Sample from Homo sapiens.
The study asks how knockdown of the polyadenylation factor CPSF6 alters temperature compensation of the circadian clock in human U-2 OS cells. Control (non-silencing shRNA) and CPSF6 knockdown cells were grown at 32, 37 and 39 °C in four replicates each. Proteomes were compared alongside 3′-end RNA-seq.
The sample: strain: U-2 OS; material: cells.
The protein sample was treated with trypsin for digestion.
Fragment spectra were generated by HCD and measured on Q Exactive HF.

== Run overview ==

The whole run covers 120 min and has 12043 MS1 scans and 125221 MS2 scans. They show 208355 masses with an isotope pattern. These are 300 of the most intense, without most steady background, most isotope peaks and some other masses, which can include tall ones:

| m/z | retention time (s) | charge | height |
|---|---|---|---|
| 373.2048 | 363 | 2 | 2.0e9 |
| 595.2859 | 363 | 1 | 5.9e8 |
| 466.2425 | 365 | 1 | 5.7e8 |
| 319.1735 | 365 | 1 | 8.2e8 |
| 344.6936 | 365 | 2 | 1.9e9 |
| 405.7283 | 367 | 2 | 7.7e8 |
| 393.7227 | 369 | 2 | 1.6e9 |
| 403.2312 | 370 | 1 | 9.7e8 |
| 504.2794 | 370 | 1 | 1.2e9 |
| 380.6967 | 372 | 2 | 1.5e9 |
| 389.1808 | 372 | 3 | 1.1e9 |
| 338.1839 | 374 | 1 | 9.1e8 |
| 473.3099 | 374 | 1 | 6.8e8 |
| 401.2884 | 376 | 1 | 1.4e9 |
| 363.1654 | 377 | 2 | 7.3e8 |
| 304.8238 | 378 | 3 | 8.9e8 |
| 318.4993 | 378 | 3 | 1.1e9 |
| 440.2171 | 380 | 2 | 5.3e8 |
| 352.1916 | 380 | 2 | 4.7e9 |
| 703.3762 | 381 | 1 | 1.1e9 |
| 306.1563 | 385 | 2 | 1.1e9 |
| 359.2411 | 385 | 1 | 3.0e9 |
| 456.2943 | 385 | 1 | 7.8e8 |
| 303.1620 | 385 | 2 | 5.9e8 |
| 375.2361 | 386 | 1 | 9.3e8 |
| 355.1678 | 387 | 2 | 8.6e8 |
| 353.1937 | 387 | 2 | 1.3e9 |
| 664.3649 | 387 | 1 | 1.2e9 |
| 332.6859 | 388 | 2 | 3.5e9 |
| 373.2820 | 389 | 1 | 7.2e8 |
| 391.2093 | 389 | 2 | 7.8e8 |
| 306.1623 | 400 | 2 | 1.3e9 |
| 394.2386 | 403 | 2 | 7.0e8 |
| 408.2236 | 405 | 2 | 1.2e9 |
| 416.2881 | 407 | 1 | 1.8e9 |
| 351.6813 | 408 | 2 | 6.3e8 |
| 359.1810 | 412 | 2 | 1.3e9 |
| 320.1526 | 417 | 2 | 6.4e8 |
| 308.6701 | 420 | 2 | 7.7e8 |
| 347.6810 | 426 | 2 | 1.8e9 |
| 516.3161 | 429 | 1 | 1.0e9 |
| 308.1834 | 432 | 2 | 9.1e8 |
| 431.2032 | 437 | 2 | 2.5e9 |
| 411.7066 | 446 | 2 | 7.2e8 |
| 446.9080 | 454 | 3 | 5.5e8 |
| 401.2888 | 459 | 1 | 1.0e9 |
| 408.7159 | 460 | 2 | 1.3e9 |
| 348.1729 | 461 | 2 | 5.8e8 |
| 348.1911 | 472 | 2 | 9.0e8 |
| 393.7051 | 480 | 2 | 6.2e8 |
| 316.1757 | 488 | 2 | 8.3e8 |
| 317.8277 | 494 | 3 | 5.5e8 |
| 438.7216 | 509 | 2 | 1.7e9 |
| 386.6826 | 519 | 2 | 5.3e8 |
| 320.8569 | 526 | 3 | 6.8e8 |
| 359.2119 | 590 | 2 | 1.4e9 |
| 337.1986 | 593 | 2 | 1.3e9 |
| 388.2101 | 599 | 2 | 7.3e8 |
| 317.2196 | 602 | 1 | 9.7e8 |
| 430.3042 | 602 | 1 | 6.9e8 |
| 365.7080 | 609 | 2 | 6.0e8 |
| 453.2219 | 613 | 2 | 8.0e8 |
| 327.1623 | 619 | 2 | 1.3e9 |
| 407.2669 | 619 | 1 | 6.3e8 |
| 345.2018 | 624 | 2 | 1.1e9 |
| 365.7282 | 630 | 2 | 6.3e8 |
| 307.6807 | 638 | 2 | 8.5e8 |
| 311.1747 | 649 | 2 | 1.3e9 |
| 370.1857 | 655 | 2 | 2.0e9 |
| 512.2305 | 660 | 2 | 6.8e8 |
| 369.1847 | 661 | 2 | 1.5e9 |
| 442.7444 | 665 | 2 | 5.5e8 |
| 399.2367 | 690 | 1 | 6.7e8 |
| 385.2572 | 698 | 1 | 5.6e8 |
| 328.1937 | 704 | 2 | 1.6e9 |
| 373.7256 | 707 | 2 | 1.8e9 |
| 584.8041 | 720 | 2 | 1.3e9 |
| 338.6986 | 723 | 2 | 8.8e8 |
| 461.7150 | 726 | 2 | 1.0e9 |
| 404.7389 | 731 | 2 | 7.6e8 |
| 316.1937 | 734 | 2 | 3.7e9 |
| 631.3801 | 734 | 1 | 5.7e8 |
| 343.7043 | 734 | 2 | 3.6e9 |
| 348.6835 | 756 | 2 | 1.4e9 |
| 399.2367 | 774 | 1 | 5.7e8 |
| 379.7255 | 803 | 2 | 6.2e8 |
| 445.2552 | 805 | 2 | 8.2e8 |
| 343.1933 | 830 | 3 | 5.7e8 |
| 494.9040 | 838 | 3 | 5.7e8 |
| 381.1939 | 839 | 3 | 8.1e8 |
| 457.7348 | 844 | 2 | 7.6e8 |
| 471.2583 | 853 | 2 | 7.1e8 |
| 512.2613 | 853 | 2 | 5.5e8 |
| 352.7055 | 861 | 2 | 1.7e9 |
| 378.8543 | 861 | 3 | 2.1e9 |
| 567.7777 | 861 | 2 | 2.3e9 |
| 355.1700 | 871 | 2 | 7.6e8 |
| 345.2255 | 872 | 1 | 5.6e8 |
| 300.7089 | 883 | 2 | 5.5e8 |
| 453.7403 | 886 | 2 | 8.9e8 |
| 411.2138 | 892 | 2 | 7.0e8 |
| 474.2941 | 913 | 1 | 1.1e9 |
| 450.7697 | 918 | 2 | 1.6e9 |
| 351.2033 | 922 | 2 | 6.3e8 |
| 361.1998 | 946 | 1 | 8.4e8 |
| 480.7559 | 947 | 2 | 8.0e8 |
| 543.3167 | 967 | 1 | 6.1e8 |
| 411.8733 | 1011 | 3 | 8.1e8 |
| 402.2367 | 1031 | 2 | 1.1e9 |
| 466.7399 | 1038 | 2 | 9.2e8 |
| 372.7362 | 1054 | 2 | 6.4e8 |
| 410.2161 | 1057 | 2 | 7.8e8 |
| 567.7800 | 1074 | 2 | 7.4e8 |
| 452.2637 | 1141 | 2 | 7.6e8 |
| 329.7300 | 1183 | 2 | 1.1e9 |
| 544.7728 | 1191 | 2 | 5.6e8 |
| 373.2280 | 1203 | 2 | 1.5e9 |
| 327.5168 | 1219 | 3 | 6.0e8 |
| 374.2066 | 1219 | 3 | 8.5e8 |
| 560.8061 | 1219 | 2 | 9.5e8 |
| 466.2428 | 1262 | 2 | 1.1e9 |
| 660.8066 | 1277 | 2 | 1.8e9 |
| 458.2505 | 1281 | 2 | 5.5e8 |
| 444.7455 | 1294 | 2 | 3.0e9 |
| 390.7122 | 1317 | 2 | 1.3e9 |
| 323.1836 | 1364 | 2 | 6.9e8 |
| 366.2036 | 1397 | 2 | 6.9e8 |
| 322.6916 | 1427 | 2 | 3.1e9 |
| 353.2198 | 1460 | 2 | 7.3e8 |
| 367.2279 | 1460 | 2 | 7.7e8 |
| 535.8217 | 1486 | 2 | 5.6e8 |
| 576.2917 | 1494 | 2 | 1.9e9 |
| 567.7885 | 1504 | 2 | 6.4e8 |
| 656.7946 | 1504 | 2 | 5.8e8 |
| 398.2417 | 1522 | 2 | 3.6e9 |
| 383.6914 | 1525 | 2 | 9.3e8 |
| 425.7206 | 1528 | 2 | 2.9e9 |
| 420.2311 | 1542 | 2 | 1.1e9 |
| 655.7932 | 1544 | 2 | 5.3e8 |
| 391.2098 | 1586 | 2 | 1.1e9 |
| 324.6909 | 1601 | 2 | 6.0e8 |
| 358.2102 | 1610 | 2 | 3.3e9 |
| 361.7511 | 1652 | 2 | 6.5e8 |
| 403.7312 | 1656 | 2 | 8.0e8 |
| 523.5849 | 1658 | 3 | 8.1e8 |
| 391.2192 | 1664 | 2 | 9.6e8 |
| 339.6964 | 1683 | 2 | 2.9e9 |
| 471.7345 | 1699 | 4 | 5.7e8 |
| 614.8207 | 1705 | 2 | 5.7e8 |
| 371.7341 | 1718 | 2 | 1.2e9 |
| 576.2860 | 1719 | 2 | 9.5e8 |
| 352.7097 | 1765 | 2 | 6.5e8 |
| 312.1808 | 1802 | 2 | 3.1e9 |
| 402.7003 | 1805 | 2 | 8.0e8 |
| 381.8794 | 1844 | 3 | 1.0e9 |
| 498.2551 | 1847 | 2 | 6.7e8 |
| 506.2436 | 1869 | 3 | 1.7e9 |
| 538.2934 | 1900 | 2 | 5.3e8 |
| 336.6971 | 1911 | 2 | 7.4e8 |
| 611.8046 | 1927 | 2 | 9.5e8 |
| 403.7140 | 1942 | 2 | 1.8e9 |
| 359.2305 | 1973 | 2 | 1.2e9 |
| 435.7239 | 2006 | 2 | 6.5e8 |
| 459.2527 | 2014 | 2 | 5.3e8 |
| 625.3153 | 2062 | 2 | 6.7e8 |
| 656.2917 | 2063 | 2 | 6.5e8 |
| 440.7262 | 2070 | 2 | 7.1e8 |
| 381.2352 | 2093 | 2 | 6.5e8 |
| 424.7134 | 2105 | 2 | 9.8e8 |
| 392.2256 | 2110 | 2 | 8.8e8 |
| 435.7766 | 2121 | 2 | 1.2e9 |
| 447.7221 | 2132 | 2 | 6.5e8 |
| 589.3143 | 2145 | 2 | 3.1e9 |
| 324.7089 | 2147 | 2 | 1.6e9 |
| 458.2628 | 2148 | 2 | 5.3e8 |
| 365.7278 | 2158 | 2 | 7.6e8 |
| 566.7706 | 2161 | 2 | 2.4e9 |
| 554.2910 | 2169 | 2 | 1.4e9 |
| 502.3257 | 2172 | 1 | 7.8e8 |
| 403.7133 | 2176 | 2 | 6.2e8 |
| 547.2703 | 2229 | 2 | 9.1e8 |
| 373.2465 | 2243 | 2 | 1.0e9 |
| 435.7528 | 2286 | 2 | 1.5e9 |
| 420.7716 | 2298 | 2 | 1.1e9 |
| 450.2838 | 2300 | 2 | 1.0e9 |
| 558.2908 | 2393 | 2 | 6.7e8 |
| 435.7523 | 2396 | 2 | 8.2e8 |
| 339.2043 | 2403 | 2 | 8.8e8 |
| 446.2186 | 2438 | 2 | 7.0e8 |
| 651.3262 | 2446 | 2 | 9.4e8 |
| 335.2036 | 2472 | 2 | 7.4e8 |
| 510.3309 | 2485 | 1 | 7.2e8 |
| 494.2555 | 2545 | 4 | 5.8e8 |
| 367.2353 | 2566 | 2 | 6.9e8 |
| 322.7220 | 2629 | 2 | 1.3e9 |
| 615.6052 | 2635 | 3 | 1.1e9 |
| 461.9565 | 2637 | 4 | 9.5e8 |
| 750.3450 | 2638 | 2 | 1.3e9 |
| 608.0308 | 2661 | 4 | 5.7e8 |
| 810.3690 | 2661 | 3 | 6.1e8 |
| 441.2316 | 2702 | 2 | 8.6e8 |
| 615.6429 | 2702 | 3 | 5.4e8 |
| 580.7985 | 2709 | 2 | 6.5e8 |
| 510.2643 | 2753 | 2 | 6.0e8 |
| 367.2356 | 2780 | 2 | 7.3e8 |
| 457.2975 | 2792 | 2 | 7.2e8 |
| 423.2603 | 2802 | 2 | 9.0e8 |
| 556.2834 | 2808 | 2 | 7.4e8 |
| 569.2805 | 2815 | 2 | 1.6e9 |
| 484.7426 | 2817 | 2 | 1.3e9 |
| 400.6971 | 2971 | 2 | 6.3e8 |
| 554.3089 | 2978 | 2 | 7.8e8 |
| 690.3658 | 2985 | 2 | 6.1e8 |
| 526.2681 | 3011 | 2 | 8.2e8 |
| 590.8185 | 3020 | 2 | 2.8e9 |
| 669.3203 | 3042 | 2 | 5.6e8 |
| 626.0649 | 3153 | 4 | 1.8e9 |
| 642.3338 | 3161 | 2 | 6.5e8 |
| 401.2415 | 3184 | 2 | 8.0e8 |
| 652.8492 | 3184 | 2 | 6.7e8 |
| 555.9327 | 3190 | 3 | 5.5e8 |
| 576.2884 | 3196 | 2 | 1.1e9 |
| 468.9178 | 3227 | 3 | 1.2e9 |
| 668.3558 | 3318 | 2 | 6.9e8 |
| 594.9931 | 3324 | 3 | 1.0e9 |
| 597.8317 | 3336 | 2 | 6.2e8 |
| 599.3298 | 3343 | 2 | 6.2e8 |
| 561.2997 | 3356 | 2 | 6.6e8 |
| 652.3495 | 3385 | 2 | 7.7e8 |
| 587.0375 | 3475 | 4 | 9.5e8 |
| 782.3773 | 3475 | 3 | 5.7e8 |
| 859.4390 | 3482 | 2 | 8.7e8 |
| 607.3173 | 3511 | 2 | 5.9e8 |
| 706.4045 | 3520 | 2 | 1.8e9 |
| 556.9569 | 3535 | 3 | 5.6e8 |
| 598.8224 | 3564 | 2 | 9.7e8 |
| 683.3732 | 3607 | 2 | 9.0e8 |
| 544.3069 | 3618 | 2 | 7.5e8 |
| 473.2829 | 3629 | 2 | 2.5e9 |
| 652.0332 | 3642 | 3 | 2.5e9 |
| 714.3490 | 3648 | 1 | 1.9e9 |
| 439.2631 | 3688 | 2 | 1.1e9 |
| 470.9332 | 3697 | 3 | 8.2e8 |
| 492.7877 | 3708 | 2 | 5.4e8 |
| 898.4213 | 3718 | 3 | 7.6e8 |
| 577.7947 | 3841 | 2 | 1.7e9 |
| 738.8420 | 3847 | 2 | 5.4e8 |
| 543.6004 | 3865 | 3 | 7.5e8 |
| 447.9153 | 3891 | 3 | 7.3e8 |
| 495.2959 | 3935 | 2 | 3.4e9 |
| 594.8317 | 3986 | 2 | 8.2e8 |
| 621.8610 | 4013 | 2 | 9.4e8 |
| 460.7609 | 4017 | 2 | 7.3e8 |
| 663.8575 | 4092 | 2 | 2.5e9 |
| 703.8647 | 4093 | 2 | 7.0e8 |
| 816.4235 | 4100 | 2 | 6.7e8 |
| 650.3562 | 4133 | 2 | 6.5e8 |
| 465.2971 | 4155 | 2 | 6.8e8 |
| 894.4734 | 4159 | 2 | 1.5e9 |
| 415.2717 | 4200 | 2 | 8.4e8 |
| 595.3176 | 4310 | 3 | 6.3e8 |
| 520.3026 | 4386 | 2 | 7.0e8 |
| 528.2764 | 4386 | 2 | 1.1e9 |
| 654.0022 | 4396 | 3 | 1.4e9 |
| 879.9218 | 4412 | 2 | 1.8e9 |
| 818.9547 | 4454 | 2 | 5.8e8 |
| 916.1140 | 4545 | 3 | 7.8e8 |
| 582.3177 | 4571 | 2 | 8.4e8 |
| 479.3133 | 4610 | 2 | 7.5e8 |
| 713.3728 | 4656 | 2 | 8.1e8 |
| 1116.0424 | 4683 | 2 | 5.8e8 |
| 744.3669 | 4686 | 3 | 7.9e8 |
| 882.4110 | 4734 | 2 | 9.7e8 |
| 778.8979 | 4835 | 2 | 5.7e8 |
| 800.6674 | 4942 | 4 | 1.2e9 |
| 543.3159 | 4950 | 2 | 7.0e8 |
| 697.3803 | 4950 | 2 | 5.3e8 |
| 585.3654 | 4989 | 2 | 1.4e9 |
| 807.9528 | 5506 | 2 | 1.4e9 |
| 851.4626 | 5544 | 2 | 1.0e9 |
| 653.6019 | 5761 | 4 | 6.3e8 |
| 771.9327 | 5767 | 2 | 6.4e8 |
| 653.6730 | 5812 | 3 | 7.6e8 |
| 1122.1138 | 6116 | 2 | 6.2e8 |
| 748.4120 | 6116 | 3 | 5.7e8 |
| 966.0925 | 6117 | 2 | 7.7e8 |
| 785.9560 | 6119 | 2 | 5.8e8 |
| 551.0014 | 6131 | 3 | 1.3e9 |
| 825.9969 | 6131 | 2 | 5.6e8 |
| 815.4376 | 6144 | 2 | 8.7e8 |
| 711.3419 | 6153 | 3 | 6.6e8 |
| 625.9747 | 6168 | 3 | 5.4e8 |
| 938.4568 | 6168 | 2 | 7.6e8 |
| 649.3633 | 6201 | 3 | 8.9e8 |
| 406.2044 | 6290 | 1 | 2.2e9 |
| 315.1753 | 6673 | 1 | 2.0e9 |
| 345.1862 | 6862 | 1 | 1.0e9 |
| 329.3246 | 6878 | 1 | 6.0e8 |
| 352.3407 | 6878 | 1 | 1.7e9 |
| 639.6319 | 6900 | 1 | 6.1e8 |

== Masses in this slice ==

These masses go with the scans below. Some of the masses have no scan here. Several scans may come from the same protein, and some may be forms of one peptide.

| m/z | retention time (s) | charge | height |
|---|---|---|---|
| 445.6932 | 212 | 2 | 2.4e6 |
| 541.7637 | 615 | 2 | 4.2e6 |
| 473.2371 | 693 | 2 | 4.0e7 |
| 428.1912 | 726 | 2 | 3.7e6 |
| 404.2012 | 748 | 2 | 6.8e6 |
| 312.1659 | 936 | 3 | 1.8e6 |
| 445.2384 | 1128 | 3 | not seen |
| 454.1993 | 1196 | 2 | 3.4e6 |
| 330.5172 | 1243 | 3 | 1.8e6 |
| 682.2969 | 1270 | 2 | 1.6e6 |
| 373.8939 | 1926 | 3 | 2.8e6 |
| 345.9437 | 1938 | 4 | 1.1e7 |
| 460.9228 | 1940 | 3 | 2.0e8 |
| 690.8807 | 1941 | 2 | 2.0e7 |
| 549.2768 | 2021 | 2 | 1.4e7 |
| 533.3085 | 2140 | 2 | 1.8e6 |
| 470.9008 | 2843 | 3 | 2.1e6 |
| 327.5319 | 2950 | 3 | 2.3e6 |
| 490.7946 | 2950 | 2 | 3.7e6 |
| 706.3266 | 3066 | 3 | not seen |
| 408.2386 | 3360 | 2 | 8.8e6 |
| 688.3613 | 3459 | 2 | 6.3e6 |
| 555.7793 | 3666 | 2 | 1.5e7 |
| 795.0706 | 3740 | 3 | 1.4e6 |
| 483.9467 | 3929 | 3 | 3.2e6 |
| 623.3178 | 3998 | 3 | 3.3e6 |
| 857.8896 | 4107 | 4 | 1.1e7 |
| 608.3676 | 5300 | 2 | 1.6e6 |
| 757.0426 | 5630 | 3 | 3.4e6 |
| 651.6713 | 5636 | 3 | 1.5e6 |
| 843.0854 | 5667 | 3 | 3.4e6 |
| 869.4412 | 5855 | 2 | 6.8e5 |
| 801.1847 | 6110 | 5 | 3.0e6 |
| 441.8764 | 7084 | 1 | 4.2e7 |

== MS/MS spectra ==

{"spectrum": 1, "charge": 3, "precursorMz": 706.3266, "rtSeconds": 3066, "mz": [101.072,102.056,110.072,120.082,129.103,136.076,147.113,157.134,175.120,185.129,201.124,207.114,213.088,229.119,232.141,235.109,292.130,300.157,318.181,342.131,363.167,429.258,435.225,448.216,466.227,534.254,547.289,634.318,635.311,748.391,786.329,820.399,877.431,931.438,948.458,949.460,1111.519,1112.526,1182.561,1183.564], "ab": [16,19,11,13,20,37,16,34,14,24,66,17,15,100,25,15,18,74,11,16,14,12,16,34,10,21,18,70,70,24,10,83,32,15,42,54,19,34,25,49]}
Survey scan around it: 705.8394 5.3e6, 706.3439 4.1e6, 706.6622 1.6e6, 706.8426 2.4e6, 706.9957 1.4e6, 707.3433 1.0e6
Labelled peaks: [(147.113, "y1"), (318.181, "y3"), (534.254, "y5"), (748.391, "y7"), (877.431, "y8"), (185.129, "b2"), (786.329, "b8"), (129.103, "y1-H2O"), (157.134, "a2"), (342.131, "int PDE"), (102.056, "imm E")]
Best hit: AIEDEGGNPDEIEITSEGNK [90%]
Source protein: Scaffold attachment factor B1 (SAFB, Q15424)

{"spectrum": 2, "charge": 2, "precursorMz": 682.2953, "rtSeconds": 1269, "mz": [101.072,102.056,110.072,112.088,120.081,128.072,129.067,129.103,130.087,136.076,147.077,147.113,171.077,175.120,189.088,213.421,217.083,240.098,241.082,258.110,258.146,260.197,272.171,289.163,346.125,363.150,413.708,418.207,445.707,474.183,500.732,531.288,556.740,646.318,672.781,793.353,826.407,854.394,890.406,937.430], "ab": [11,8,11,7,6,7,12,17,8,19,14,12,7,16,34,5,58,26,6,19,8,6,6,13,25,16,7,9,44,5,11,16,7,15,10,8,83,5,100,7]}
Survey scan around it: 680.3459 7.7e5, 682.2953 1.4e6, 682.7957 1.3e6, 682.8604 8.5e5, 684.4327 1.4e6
Labelled peaks: [(175.120, "y1"), (289.163, "y2"), (418.207, "y3"), (531.288, "y4"), (646.318, "y5"), (793.353, "y6"), (890.406, "y7"), (445.707, "y7²⁺"), (217.083, "b2"), (346.125, "b3"), (474.183, "b4"), (826.407, "y7-CH4SO"), (413.708, "y7-CH4SO²⁺"), (500.732, "y8-H2O²⁺"), (189.088, "a2"), (240.098, "int EQ-H2O"), (258.110, "int EQ"), (101.072, "imm Q"), (102.056, "imm E"), (112.088, "imm R-NH3")]
Best hit: SEEQPM[Oxidation]DLENR [99%]
Source protein: Remodeling and spacing factor 1 (RSF1, Q96T23)

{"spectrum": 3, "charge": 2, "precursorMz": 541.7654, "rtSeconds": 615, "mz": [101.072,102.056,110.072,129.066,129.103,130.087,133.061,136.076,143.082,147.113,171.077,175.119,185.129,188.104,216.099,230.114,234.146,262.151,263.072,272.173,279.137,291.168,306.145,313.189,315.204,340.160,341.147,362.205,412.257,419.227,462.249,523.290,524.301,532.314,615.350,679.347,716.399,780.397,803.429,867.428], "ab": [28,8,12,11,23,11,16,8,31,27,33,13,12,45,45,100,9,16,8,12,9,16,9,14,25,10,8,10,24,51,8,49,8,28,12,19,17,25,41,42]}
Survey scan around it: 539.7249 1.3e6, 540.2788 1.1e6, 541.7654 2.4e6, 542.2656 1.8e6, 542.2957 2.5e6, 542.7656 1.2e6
Labelled peaks: [(147.113, "y1"), (234.146, "y2"), (291.168, "y3"), (362.205, "y4"), (419.227, "y5"), (532.314, "y6"), (679.347, "y7"), (780.397, "y8"), (867.428, "y9"), (216.099, "b2"), (129.103, "y1-H2O"), (130.087, "y1-NH3"), (615.350, "y7-CH4SO"), (716.399, "y8-CH4SO"), (803.429, "y9-CH4SO"), (188.104, "a2")]
Best hit: NTSTM[Oxidation]IGAGSK [99%]
Source protein: Serine/threonine-protein kinase PAK 1 (PAK1, Q13153)

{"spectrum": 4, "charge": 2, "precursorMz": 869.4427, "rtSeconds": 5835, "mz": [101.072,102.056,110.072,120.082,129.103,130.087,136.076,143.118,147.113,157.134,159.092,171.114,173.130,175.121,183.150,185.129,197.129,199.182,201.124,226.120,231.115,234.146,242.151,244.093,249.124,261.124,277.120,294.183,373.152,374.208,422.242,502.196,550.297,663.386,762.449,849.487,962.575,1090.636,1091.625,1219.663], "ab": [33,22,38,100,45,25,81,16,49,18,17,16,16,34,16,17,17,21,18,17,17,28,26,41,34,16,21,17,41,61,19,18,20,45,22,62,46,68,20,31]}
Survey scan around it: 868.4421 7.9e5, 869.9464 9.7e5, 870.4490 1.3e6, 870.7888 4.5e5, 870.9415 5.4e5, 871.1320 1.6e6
Labelled peaks: none made
Best hit: none found

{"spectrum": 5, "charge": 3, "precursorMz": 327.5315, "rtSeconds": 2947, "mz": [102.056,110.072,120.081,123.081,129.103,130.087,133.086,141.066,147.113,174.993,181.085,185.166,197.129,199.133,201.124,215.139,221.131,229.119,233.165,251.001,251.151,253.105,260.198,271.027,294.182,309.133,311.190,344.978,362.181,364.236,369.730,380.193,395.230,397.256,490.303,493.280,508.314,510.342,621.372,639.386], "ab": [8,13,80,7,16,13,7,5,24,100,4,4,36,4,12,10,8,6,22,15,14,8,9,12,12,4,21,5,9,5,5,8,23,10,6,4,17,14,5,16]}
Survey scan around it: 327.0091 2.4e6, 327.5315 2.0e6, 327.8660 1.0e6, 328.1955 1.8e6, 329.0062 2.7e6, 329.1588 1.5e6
Labelled peaks: [(147.113, "y1"), (260.198, "y2"), (397.256, "y3"), (199.133, "y3²⁺"), (510.342, "y4"), (639.386, "y5"), (369.730, "y6²⁺"), (129.103, "y1-H2O"), (130.087, "y1-NH3"), (621.372, "y5-H2O"), (311.190, "y5-H2O²⁺"), (102.056, "a1"), (215.139, "a2"), (362.181, "int ELH-H2O"), (364.236, "int LHL"), (380.193, "int ELH"), (493.280, "int ELHL"), (110.072, "imm H")]
Best hit: ELVELHLK [99%]
Source protein: Remodeling and spacing factor 1 (RSF1, Q96T23)

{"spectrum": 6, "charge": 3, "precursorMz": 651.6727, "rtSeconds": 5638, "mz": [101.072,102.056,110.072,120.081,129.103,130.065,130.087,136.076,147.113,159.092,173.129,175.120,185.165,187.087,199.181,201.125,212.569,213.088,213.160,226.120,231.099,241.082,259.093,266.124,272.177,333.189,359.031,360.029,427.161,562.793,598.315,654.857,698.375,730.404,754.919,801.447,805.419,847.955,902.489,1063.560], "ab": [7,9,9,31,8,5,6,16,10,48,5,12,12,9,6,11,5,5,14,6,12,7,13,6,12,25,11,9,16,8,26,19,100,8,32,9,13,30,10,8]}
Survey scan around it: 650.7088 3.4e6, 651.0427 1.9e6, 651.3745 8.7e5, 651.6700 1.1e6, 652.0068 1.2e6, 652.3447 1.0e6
Labelled peaks: [(175.120, "y1"), (333.189, "y3"), (805.419, "y7"), (562.793, "y9²⁺"), (598.315, "y10²⁺"), (654.857, "y11²⁺"), (698.375, "y12²⁺"), (754.919, "y13²⁺"), (847.955, "y14²⁺"), (259.093, "b2"), (241.082, "b2-H2O"), (427.161, "b3-H2O"), (102.056, "a1"), (231.099, "a2"), (173.129, "int IS-CO"), (201.125, "int IS"), (120.081, "imm F"), (136.076, "imm Y"), (159.092, "imm W")]
Best hit: EEWISLAYRPFLDASR [99%]
Source protein: Alpha-1,2-mannosyltransferase ALG9 (ALG9, Q9H6U8)

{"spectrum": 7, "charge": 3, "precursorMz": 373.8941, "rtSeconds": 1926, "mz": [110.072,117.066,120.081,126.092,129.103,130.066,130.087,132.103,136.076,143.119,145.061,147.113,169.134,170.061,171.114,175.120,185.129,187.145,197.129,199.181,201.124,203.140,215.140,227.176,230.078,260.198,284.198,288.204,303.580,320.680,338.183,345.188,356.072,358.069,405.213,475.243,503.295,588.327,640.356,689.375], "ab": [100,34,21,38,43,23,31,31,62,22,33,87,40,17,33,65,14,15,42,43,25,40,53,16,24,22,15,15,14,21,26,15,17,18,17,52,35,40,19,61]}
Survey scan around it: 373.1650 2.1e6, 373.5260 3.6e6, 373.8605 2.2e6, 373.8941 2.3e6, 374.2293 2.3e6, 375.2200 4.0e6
Labelled peaks: [(175.120, "y1"), (503.295, "y5"), (640.356, "y6"), (320.680, "y6²⁺"), (197.129, "b2"), (169.134, "a2"), (284.198, "int VIA"), (110.072, "imm H")]
Best hit: PVIAVHSGIAR [65%]
Source protein: Nuclear factor 1 C-type (NFIC, P08651), if the peptide is right

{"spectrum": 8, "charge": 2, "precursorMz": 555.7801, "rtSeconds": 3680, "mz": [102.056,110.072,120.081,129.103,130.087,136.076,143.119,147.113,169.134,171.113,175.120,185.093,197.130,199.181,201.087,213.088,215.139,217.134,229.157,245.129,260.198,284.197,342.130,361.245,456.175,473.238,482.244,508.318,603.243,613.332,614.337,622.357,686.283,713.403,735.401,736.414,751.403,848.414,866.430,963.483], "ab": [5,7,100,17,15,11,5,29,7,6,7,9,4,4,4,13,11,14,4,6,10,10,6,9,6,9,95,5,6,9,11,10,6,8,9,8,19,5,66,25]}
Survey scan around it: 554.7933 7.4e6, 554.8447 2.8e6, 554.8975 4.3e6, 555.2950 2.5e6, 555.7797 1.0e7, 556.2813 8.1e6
Labelled peaks: [(147.113, "y1"), (260.198, "y2"), (361.245, "y3"), (508.318, "y4"), (622.357, "y5"), (751.403, "y6"), (866.430, "y7"), (963.483, "y8"), (482.244, "y8²⁺"), (245.129, "b2"), (603.243, "b5"), (129.103, "y1-H2O"), (130.087, "y1-NH3"), (848.414, "y7-H2O"), (473.238, "y8-H2O²⁺"), (217.134, "a2"), (185.093, "int PD-CO"), (197.130, "int TL-H2O"), (213.088, "int PD"), (215.139, "int TL"), (342.130, "int PDE"), (456.175, "int PDEN"), (102.056, "imm E"), (120.081, "imm F")]
Best hit: FPDENFTLK [99%]
Source protein: Peptidyl-prolyl cis-trans isomerase F, mitochondrial (PPIF, P30405)

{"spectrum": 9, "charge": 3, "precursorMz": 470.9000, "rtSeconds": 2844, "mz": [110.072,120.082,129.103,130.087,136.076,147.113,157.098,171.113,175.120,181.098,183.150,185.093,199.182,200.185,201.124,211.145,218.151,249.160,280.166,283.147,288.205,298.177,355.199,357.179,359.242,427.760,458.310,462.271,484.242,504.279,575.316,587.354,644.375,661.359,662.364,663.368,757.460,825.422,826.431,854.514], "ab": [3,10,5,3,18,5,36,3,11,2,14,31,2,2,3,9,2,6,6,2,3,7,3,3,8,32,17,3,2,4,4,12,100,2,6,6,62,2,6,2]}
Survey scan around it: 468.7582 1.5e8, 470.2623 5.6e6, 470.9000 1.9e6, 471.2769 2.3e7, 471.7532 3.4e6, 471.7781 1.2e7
Labelled peaks: [(175.120, "y1"), (504.279, "y4"), (575.316, "y5"), (110.072, "imm H"), (120.082, "imm F"), (136.076, "imm Y")]
Best hit: YHLM[Oxidation]QFAEVTR [90%]
Source protein: PCI domain-containing protein 2 (PCID2, Q5JVF3)
Apparently also in the isolation window: SPLGEVAIR/2 at m/z 471.28, with b2 185.093, y2 288.205, b3 298.177, b4 355.199, y3 359.242, y4 458.310, b5 484.242, y5 587.354, y6 644.375, y7 757.460, y8 854.514

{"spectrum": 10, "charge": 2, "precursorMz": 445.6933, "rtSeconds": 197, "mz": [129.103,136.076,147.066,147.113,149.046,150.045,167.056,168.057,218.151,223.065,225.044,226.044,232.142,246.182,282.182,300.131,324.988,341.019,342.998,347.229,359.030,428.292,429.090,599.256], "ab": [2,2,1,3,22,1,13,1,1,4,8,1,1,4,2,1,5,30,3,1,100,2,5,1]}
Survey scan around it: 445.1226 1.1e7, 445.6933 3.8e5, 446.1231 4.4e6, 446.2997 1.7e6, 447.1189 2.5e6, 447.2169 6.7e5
Labelled peaks: [(232.142, "y2"), (599.256, "y5"), (300.131, "y5²⁺"), (136.076, "imm Y")]
Best hit: YQHDDGR [90%]
Source protein: Glia maturation factor beta (GMFB, P60983)

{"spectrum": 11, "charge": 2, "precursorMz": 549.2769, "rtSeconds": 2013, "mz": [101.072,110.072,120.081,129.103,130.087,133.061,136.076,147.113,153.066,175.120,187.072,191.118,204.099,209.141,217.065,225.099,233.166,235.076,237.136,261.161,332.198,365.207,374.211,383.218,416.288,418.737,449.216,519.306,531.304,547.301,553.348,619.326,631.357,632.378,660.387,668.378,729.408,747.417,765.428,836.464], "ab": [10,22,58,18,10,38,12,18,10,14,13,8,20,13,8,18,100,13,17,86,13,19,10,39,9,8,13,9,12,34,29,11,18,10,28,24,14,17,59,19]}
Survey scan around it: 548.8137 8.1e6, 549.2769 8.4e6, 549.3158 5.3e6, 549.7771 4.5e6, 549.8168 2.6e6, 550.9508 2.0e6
Labelled peaks: [(133.061, "y1"), (204.099, "y2"), (237.136, "b2"), (547.301, "b6"), (660.387, "b7"), (747.417, "b8"), (374.211, "b8²⁺"), (187.072, "y2-NH3"), (729.408, "b8-H2O"), (365.207, "b8-H2O²⁺"), (209.141, "a2"), (519.306, "a6"), (110.072, "imm H")]
Best hit: HVGPGVLSM[Oxidation]AN [99%]
Source protein: Peptidyl-prolyl cis-trans isomerase F, mitochondrial (PPIF, P30405)

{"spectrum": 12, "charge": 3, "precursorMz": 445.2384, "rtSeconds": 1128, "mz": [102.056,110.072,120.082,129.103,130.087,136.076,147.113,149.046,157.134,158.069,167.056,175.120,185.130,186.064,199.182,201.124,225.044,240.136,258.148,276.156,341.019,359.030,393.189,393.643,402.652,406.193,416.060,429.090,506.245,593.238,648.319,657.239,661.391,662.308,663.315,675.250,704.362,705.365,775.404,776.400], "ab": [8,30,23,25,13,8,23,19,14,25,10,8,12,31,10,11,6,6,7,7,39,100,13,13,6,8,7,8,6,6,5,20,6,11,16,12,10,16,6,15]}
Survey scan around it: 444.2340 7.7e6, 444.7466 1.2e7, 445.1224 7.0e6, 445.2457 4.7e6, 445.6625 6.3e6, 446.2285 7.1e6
Labelled peaks: [(147.113, "y1"), (258.148, "b2"), (129.103, "y1-H2O"), (130.087, "y1-NH3"), (240.136, "b2-H2O"), (102.056, "imm E")]
Best hit: KEASSSKTVPDGK [60%]
Source protein: Splicing factor, suppressor of white-apricot homolog (SFSWAP, Q12872), if the peptide is right

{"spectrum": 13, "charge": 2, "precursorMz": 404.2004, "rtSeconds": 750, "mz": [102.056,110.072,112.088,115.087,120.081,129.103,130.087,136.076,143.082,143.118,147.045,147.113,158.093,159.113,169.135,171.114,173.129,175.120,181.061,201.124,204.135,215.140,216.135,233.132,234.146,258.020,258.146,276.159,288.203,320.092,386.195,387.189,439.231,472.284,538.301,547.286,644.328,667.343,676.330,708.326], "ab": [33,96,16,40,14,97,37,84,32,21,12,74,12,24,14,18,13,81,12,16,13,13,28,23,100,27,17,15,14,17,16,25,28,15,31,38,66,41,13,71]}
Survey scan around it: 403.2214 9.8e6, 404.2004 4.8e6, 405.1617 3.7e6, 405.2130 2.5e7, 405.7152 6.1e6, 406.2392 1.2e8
Labelled peaks: [(147.113, "y1"), (276.159, "y2"), (708.326, "y6"), (130.087, "y1-NH3"), (258.146, "y2-H2O"), (644.328, "y6-CH4SO"), (129.103, "a2"), (320.092, "int GDM[Oxidation]"), (102.056, "imm E")]
Best hit: VGDM[Oxidation]LEK [99%]
Source protein: PCI domain-containing protein 2 (PCID2, Q5JVF3)

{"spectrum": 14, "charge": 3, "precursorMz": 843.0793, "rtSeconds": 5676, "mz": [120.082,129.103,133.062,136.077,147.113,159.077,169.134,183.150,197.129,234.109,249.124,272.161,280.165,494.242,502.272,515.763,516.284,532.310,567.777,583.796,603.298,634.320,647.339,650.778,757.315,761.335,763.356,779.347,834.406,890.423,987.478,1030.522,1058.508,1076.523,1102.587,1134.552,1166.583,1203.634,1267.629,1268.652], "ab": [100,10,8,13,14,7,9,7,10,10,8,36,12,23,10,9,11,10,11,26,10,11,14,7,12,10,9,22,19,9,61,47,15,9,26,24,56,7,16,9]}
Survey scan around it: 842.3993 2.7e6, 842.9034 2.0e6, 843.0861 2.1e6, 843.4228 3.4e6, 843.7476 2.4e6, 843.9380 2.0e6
Labelled peaks: [(147.113, "y1"), (532.310, "y5"), (647.339, "y6"), (890.423, "y8"), (987.478, "y9"), (494.242, "y9²⁺"), (1134.552, "y10"), (567.777, "y10²⁺"), (779.347, "b8"), (1076.523, "b11"), (129.103, "y1-H2O"), (761.335, "b8-H2O"), (1058.508, "b11-H2O"), (169.134, "int VP-CO"), (197.129, "int VP"), (516.284, "int PISFA"), (120.082, "imm F")]
Best hit: GIGM[Oxidation]GM[Oxidation]TVPISFAVFPNEDGSLQK [90%]
Source protein: Heme-binding protein 1 (HEBP1, Q9NRV9)

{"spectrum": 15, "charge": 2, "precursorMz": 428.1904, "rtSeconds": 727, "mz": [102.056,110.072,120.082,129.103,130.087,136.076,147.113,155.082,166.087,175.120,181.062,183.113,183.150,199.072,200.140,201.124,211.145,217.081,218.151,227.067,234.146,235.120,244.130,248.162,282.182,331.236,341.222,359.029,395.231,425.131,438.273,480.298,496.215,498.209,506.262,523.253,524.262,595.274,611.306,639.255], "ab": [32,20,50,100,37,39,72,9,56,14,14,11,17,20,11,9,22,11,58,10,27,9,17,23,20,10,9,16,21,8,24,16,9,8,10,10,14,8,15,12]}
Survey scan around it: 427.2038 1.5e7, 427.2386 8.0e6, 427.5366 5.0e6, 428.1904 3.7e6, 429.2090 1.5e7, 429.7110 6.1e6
Labelled peaks: [(147.113, "y1"), (248.162, "y2"), (395.231, "y3"), (611.306, "y5"), (129.103, "y1-H2O"), (130.087, "y1-NH3"), (506.262, "y4-H2O"), (227.067, "b2-H2O"), (102.056, "a1"), (217.081, "a2"), (120.082, "imm F")]
Best hit: EDSEFTK [99%]
Source protein: Remodeling and spacing factor 1 (RSF1, Q96T23)

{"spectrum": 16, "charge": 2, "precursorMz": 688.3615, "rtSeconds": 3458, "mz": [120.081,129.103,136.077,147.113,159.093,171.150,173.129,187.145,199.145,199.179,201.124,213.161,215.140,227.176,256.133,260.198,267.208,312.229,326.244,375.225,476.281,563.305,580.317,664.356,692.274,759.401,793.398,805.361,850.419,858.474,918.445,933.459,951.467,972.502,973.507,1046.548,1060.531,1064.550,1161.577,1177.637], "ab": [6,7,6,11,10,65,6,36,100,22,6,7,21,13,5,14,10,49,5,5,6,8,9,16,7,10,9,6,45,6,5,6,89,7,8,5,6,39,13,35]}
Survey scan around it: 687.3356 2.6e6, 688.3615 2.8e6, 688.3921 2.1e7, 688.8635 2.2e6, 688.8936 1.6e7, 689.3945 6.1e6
Labelled peaks: [(147.113, "y1"), (759.401, "y7"), (858.474, "y8"), (973.507, "y9"), (1060.531, "y10"), (1161.577, "y11"), (215.140, "b2"), (129.103, "y1-H2O"), (187.145, "a2")]
Best hit: TLTSDVANLANEK [99%]
Source protein: Rho-associated protein kinase 2 (ROCK2, O75116)
Apparently also in the isolation window: VVLLTGETSTDLK/2 at m/z 688.39, with b2 199.145, y2 260.198, b3 312.229, y3 375.225, y5 563.305, y6 664.356, y7 793.398, y8 850.419, y9 951.467, y10 1064.550, y11 1177.637

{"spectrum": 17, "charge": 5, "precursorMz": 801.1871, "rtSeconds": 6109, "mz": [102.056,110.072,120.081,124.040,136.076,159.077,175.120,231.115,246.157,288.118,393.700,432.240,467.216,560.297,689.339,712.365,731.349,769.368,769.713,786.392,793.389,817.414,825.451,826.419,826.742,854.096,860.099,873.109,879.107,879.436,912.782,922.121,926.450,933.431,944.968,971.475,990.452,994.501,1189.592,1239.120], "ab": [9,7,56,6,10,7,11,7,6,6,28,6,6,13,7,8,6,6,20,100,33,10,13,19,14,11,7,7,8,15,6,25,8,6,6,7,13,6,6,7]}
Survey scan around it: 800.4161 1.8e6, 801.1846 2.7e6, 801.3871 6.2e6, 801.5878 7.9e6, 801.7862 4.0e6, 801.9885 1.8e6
Labelled peaks: [(175.120, "y1"), (246.157, "y2"), (432.240, "y3"), (560.297, "y4"), (689.339, "y5"), (786.392, "y6"), (393.700, "y6²⁺"), (933.431, "y7"), (467.216, "y7²⁺"), (990.452, "y8"), (712.365, "b6"), (825.451, "b7"), (769.368, "b13²⁺"), (944.968, "b16²⁺"), (994.501, "b17²⁺"), (769.713, "b20³⁺"), (1189.592, "b21²⁺"), (793.389, "b21³⁺"), (1239.120, "b22²⁺"), (826.419, "b22³⁺"), (860.099, "b23³⁺"), (879.107, "b24³⁺"), (922.121, "b25³⁺"), (926.450, "y8-CH4SO"), (102.056, "a1"), (159.077, "int TG"), (288.118, "int TGE"), (110.072, "imm H"), (120.081, "imm F"), (879.436, "b24³⁺ isotope")]
Best hit: ERPEISLPSDFEHTIHVGFDAVTGEFTGM[Oxidation]PEQWAR [99%]
Source protein: Serine/threonine-protein kinase PAK 1 (PAK1, Q13153)

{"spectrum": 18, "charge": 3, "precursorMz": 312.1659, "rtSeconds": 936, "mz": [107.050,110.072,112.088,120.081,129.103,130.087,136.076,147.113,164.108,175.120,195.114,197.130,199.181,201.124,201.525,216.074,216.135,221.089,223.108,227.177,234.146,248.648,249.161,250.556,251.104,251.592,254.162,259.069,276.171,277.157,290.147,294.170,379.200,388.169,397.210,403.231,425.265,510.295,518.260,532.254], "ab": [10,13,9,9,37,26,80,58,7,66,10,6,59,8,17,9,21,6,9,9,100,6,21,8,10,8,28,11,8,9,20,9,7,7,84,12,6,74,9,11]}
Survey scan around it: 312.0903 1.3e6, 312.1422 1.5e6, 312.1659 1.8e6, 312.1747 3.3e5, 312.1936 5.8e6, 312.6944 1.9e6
Labelled peaks: [(175.120, "y1"), (290.147, "y2"), (403.231, "y3"), (518.260, "y4"), (254.162, "b2"), (532.254, "b4"), (112.088, "imm R-NH3"), (136.076, "imm Y")]
Best hit: RPYDLDR [99%]
Source protein: Scaffold attachment factor B1 (SAFB, Q15424) (or a close relative)

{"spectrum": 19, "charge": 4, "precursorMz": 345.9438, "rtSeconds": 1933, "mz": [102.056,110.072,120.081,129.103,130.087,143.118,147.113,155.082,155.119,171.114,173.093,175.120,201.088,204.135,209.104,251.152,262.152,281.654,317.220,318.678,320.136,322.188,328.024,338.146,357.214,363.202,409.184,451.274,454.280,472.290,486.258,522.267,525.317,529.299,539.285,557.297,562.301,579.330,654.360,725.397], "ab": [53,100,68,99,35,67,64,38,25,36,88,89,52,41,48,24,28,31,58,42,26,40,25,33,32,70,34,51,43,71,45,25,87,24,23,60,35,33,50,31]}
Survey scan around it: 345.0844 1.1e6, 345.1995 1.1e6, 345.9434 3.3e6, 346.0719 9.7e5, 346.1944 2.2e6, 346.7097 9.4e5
Labelled peaks: [(147.113, "y1"), (204.135, "y2"), (317.220, "y3"), (454.280, "y4"), (525.317, "y5"), (654.360, "y6"), (725.397, "y7"), (363.202, "y7²⁺"), (357.214, "b3"), (486.258, "b4"), (557.297, "b5"), (129.103, "y1-H2O"), (130.087, "y1-NH3"), (318.678, "y6-H2O²⁺"), (539.285, "b5-H2O"), (529.299, "a5"), (143.118, "int AV-CO"), (171.114, "int AV"), (173.093, "int EA-CO"), (201.088, "int EA"), (209.104, "int AH"), (251.152, "int HL"), (320.136, "int EAH-H2O"), (322.188, "int AHL"), (338.146, "int EAH"), (409.184, "int AEAH"), (102.056, "imm E"), (110.072, "imm H")]
Best hit: KLDEAVAEAHLGK [99%]
Source protein: Adenosylhomocysteinase (AHCY, P23526)

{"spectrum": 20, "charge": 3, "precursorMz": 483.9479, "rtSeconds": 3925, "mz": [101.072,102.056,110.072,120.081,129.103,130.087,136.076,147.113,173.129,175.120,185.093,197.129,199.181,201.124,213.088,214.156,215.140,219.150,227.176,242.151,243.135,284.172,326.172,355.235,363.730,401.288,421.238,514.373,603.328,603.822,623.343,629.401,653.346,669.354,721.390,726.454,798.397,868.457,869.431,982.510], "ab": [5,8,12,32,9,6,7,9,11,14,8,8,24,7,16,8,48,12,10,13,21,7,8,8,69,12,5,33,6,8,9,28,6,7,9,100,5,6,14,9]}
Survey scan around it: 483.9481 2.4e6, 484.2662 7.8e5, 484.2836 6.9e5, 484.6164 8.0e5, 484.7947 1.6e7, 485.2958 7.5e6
Labelled peaks: [(147.113, "y1"), (284.172, "y2"), (421.238, "y3"), (669.354, "y5"), (798.397, "y6"), (869.431, "y7"), (982.510, "y8"), (227.176, "b2"), (355.235, "b3"), (129.103, "y1-H2O"), (130.087, "y1-NH3"), (326.172, "y5-H2O²⁺"), (603.328, "y10-H2O²⁺"), (603.822, "y10-NH3²⁺"), (199.181, "a2"), (101.072, "imm Q"), (102.056, "imm E"), (110.072, "imm H"), (120.081, "imm F")]
Best hit: ILQLLAETFHHK [99%]
Source protein: tRNA (34-2'-O)-methyltransferase regulator WDR6 (WDR6, Q9NNW5)

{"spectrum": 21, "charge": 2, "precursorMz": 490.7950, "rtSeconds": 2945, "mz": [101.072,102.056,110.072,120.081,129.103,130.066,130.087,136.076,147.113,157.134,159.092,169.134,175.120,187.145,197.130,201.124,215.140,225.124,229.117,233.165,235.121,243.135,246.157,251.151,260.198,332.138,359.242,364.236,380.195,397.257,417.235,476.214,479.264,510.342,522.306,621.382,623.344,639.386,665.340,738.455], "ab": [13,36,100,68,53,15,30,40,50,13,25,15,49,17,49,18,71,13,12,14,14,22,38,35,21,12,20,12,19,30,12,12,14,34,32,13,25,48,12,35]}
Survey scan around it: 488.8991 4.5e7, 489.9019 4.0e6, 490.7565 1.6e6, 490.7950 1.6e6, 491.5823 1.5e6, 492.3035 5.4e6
Same neutral mass as scan 5, at another charge and at about the same time. Shared peaks include that scan's y1, y2, y3, y4 and y5.
Labelled peaks: [(147.113, "y1"), (260.198, "y2"), (397.257, "y3"), (510.342, "y4"), (639.386, "y5"), (738.455, "y6"), (243.135, "b2"), (129.103, "y1-H2O"), (130.087, "y1-NH3"), (225.124, "b2-H2O"), (102.056, "a1"), (215.140, "a2"), (201.124, "int VE-CO"), (229.117, "int VE"), (251.151, "int LH"), (364.236, "int LHL"), (380.195, "int ELH"), (479.264, "int VELH"), (110.072, "imm H")]
Best hit: ELVELHLK [99%]
Source protein: Remodeling and spacing factor 1 (RSF1, Q96T23)

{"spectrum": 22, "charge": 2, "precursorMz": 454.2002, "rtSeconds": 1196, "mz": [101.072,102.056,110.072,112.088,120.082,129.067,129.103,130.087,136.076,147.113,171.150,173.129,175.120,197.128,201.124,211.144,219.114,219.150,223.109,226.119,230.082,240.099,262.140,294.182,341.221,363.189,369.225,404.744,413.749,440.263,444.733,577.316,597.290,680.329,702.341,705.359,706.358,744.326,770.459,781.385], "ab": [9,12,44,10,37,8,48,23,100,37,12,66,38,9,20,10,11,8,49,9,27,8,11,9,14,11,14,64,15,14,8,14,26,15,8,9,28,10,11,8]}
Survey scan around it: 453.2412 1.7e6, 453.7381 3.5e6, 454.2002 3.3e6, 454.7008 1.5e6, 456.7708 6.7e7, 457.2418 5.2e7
Labelled peaks: [(147.113, "y1"), (262.140, "y2"), (363.189, "y3"), (597.290, "y5"), (744.326, "y6"), (129.103, "y1-H2O"), (130.087, "y1-NH3"), (680.329, "y6-CH4SO"), (120.082, "imm F"), (136.076, "imm Y")]
Best hit: YM[Oxidation]SFTDK [99%]
Source protein: Serine/threonine-protein kinase PAK 1 (PAK1, Q13153)

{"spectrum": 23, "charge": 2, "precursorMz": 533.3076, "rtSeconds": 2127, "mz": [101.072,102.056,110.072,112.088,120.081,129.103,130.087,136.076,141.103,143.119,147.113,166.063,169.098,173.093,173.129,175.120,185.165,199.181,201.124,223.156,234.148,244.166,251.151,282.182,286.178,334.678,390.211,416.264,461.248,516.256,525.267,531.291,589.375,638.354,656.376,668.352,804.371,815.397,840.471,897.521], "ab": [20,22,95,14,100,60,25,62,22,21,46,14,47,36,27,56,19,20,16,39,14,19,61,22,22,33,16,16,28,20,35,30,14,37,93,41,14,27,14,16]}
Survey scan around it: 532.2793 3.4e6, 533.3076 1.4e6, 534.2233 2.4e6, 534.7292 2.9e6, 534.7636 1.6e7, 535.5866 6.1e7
Labelled peaks: [(175.120, "y1"), (656.376, "y6"), (897.521, "y8"), (169.098, "b2"), (282.182, "b3"), (141.103, "a2"), (101.072, "imm Q"), (112.088, "imm R-NH3")]
Best hit: PALQPSPSIR [60%]
Source protein: TBC1 domain family member 10A (TBC1D10A, Q9BXI6), if the peptide is right

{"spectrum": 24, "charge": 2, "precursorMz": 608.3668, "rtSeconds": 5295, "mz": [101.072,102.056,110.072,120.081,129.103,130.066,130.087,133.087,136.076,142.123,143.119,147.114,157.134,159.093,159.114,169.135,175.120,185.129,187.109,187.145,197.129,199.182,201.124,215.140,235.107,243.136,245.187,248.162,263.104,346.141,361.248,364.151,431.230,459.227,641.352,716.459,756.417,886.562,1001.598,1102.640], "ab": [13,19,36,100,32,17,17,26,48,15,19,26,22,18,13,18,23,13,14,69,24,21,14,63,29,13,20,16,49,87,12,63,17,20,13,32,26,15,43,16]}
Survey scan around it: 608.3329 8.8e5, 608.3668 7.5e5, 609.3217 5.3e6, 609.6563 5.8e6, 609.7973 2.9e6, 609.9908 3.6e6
Labelled peaks: [(147.114, "y1"), (248.162, "y2"), (361.248, "y3"), (716.459, "y6"), (886.562, "y8"), (1001.598, "y9"), (1102.640, "y10"), (215.140, "b2"), (129.103, "y1-H2O"), (130.087, "y1-NH3"), (197.129, "b2-H2O"), (187.145, "a2"), (102.056, "imm E")]
Best hit: LTDGILEIITK [99%]
Source protein: Tetratricopeptide repeat protein 39A (TTC39A, Q5SRH9)

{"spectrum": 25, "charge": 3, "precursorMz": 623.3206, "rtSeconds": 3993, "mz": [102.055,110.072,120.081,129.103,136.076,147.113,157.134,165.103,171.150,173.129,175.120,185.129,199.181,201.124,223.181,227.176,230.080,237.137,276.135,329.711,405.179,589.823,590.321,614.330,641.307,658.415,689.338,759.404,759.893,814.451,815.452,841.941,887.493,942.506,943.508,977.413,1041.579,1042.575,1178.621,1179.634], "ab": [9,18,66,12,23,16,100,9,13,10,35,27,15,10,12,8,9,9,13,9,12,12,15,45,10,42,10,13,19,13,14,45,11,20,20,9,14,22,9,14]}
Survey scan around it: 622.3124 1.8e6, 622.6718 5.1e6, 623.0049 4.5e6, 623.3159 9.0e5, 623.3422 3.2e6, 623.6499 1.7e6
Labelled peaks: [(147.113, "y1"), (658.415, "y6"), (329.711, "y6²⁺"), (887.493, "y8"), (227.176, "b2"), (129.103, "y1-H2O"), (199.181, "a2"), (102.055, "imm E"), (136.076, "imm Y")]
Best hit: ILYM[Oxidation]TDEVNDPSLTIK [90%]
Source protein: Cytochrome c oxidase subunit 2 (MT-CO2, P00403)

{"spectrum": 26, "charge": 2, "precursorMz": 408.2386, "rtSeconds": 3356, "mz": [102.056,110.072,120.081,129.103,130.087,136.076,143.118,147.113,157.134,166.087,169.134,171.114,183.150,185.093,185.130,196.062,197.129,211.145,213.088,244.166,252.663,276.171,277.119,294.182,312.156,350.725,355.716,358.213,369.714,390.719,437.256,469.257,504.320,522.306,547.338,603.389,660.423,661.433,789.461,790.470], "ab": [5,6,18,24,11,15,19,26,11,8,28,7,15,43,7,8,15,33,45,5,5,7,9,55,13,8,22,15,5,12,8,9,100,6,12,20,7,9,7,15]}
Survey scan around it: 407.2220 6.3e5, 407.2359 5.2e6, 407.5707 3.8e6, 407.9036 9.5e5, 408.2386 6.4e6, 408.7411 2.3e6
Labelled peaks: [(147.113, "y1"), (294.182, "y2"), (504.320, "y4"), (252.663, "y4²⁺"), (603.389, "y5"), (350.725, "y6²⁺"), (213.088, "b2"), (312.156, "b3"), (129.103, "y1-H2O"), (130.087, "y1-NH3"), (276.171, "y2-H2O"), (185.093, "a2"), (169.134, "int PV-CO"), (183.150, "int PL-CO"), (197.129, "int PV"), (211.145, "int PL"), (358.213, "int PLF"), (120.081, "imm F")]
Best hit: DPVPLFK [99%]
Source protein: Large ribosomal subunit protein bL28m (MRPL28, Q13084)

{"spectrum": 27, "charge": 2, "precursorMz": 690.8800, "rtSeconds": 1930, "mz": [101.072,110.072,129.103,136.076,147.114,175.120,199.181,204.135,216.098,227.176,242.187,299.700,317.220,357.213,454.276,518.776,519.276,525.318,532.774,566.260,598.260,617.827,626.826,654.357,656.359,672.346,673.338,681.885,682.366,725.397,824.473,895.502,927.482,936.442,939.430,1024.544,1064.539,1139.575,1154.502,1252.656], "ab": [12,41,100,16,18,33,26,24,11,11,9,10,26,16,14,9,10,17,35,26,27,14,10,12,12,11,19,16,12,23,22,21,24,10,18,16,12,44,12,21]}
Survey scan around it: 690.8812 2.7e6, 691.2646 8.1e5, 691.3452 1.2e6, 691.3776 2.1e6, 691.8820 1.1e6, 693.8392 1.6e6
The same neutral mass as scan 19, at another charge and at about the same time. Recurring here: that scan's b3, y1, y2, y3, y4, y5, y6 and y7.
Labelled peaks: [(147.114, "y1"), (204.135, "y2"), (317.220, "y3"), (454.276, "y4"), (525.318, "y5"), (654.357, "y6"), (725.397, "y7"), (824.473, "y8"), (895.502, "y9"), (1024.544, "y10"), (1139.575, "y11"), (1252.656, "y12"), (626.826, "y12²⁺"), (242.187, "b2"), (357.213, "b3"), (656.359, "b6"), (927.482, "b9"), (1064.539, "b10"), (532.774, "b10²⁺"), (617.827, "b12²⁺"), (129.103, "y1-H2O"), (682.366, "p-NH3²⁺"), (110.072, "imm H")]
Best hit: KLDEAVAEAHLGK [99%]
Source protein: Adenosylhomocysteinase (AHCY, P23526)

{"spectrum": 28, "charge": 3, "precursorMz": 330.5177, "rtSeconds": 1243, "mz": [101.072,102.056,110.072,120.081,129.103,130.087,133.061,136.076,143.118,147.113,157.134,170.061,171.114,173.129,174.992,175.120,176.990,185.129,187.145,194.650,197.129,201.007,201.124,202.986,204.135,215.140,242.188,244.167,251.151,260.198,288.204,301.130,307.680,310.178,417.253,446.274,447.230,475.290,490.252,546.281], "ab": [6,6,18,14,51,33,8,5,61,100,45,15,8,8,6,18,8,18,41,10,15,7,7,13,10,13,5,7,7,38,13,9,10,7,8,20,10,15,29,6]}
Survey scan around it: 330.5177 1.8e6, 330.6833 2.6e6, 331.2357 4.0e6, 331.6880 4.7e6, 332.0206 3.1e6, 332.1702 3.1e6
Labelled peaks: none made
Best hit: none found

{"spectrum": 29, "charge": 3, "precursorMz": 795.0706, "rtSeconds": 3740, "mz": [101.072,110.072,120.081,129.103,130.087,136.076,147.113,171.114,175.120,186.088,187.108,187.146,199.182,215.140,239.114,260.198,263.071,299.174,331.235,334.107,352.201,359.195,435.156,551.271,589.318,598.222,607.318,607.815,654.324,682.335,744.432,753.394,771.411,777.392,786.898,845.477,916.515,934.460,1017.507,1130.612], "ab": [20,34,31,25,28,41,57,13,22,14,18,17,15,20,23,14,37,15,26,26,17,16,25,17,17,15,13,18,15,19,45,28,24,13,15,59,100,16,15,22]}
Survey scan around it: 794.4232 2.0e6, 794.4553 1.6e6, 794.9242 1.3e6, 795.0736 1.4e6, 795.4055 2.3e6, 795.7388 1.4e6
Labelled peaks: [(147.113, "y1"), (260.198, "y2"), (331.235, "y3"), (744.432, "y7"), (845.477, "y8"), (916.515, "y9"), (1130.612, "y11"), (171.114, "b2"), (299.174, "b3"), (771.411, "b9"), (934.460, "b10"), (129.103, "y1-H2O"), (130.087, "y1-NH3"), (654.324, "b8-H2O"), (753.394, "b9-H2O"), (1017.507, "b11-H2O"), (186.088, "int GQ"), (263.071, "int M[Oxidation]D"), (334.107, "int AM[Oxidation]D"), (435.156, "int TAM[Oxidation]D"), (101.072, "imm Q"), (136.076, "imm Y")]
Best hit: IGQGASGTVYTAM[Oxidation]DVATGQEVAIK [90%]
Source protein: Serine/threonine-protein kinase PAK 1 (PAK1, Q13153)

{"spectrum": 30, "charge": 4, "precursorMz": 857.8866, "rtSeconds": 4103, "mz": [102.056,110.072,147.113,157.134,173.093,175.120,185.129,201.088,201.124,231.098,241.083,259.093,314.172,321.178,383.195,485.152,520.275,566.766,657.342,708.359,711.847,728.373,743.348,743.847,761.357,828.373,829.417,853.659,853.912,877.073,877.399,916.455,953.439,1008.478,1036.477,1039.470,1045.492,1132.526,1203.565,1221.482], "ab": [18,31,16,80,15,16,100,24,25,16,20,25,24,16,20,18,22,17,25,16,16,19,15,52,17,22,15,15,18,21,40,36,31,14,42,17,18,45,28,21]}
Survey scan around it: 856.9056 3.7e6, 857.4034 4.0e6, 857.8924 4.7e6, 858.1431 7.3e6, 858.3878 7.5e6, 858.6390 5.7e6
Labelled peaks: [(147.113, "y1"), (321.178, "y3"), (520.275, "y5"), (728.373, "y7"), (829.417, "y8"), (916.455, "y9"), (1045.492, "y10"), (1132.526, "y11"), (566.766, "y11²⁺"), (1203.565, "y12"), (1036.477, "y20²⁺"), (185.129, "b2"), (314.172, "b3"), (157.134, "a2"), (173.093, "int TA"), (201.088, "int AE"), (231.098, "int EE-CO"), (241.083, "int EE-H2O"), (259.093, "int EE"), (102.056, "imm E"), (110.072, "imm H")]
Best hit: LAEEEDLFDSAHPEEGDLDLASESTAHAQSSK [90%]
Source protein: Scaffold attachment factor B1 (SAFB, Q15424) (or a close relative)

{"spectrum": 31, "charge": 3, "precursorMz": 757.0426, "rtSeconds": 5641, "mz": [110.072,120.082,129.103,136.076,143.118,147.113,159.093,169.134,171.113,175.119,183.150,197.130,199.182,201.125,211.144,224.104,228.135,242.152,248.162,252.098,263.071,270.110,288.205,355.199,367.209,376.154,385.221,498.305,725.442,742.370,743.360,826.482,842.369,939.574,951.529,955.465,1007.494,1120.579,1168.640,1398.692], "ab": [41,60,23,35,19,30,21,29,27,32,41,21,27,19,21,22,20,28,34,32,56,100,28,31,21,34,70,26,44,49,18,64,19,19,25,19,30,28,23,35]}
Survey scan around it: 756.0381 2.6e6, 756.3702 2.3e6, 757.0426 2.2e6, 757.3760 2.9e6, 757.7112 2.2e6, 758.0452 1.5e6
Labelled peaks: [(147.113, "y1"), (248.162, "y2"), (385.221, "y3"), (498.305, "y4"), (826.482, "y7"), (939.574, "y8"), (1168.640, "y11"), (1398.692, "y13"), (270.110, "b3"), (129.103, "y1-H2O"), (367.209, "y3-H2O"), (252.098, "b3-H2O"), (183.150, "int PL-CO"), (211.144, "int PL"), (228.135, "int NL"), (263.071, "int N[Deamidated]M[Oxidation]"), (376.154, "int LN[Deamidated]M[Oxidation]"), (110.072, "imm H")]
Best hit: DGPLN[Deamidated]M[Oxidation]ILDDGGDLTNLIHTK [85%] or DGPLNM[Oxidation]ILDDGGDLTNLIHTK at M+1 [10%]
Source protein: Adenosylhomocysteinase (AHCY, P23526)

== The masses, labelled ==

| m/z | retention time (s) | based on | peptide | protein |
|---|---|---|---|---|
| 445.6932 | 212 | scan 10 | YQHDDGR | GMFB |
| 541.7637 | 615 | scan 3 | NTSTM[Oxidation]IGAGSK | PAK1 |
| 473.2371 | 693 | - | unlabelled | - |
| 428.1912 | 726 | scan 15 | EDSEFTK | RSF1 |
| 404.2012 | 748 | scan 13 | VGDM[Oxidation]LEK | PCID2 |
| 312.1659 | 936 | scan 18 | RPYDLDR | SAFB (or a close relative) |
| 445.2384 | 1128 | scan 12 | KEASSSKTVPDGK (uncertain) | SFSWAP, if the peptide is right |
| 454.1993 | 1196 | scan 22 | YM[Oxidation]SFTDK | PAK1 |
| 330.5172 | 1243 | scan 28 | unlabelled | - |
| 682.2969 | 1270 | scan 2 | SEEQPM[Oxidation]DLENR | RSF1 |
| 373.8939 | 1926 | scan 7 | PVIAVHSGIAR (uncertain) | NFIC, if the peptide is right |
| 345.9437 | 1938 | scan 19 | KLDEAVAEAHLGK | AHCY |
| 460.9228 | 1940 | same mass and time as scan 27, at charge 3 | KLDEAVAEAHLGK | AHCY |
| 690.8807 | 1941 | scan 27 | KLDEAVAEAHLGK | AHCY |
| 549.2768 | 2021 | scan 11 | HVGPGVLSM[Oxidation]AN | PPIF |
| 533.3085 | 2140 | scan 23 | PALQPSPSIR (uncertain) | TBC1D10A, if the peptide is right |
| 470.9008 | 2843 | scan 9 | YHLM[Oxidation]QFAEVTR | PCID2 |
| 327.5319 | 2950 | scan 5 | ELVELHLK | RSF1 |
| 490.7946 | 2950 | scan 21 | ELVELHLK | RSF1 |
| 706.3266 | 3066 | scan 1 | AIEDEGGNPDEIEITSEGNK | SAFB |
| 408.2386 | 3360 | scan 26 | DPVPLFK | MRPL28 |
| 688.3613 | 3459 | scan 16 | TLTSDVANLANEK | ROCK2 |
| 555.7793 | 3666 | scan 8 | FPDENFTLK | PPIF |
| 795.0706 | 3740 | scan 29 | IGQGASGTVYTAM[Oxidation]DVATGQEVAIK | PAK1 |
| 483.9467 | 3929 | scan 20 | ILQLLAETFHHK | WDR6 |
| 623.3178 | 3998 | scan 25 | ILYM[Oxidation]TDEVNDPSLTIK | MT-CO2 |
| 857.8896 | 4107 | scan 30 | LAEEEDLFDSAHPEEGDLDLASESTAHAQSSK | SAFB (or a close relative) |
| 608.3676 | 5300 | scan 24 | LTDGILEIITK | TTC39A |
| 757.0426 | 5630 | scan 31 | DGPLN[Deamidated]M[Oxidation]ILDDGGDLTNLIHTK | AHCY |
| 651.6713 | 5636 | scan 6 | EEWISLAYRPFLDASR | ALG9 |
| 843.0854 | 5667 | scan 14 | GIGM[Oxidation]GM[Oxidation]TVPISFAVFPNEDGSLQK | HEBP1 |
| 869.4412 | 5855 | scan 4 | unlabelled | - |
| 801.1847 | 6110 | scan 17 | ERPEISLPSDFEHTIHVGFDAVTGEFTGM[Oxidation]PEQWAR | PAK1 |
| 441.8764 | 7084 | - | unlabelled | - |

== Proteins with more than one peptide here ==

- Scans 1, 18 and 30: 3 peptides of Scaffold attachment factor B1 (SAFB, Q15424). These scans cover residues 64-83, 254-285 and 712-718 of its 915 residues. 2 of the peptides could also come from a close relative.
- Scans 2, 5, 15 and 21: 3 peptides of Remodeling and spacing factor 1 (RSF1, Q96T23). These scans cover residues 66-73, 255-265 and 671-677 of its 1441 residues.
- Scans 3, 17, 22 and 29: 4 peptides of Serine/threonine-protein kinase PAK 1 (PAK1, Q13153). These scans cover residues 19-29, 71-105, 142-148 and 276-299 of its 545 residues.
- Scans 8 and 11: 2 peptides of Peptidyl-prolyl cis-trans isomerase F, mitochondrial (PPIF, P30405). These scans cover residues 125-144 of its 207 residues.
- Scans 9 and 13: 2 peptides of PCI domain-containing protein 2 (PCID2, Q5JVF3). These scans cover residues 134-140 and 274-284 of its 399 residues.
- Scans 19, 27 and 31: 2 peptides of Adenosylhomocysteinase (AHCY, P23526). These scans cover residues 122-142 and 389-401 of its 432 residues.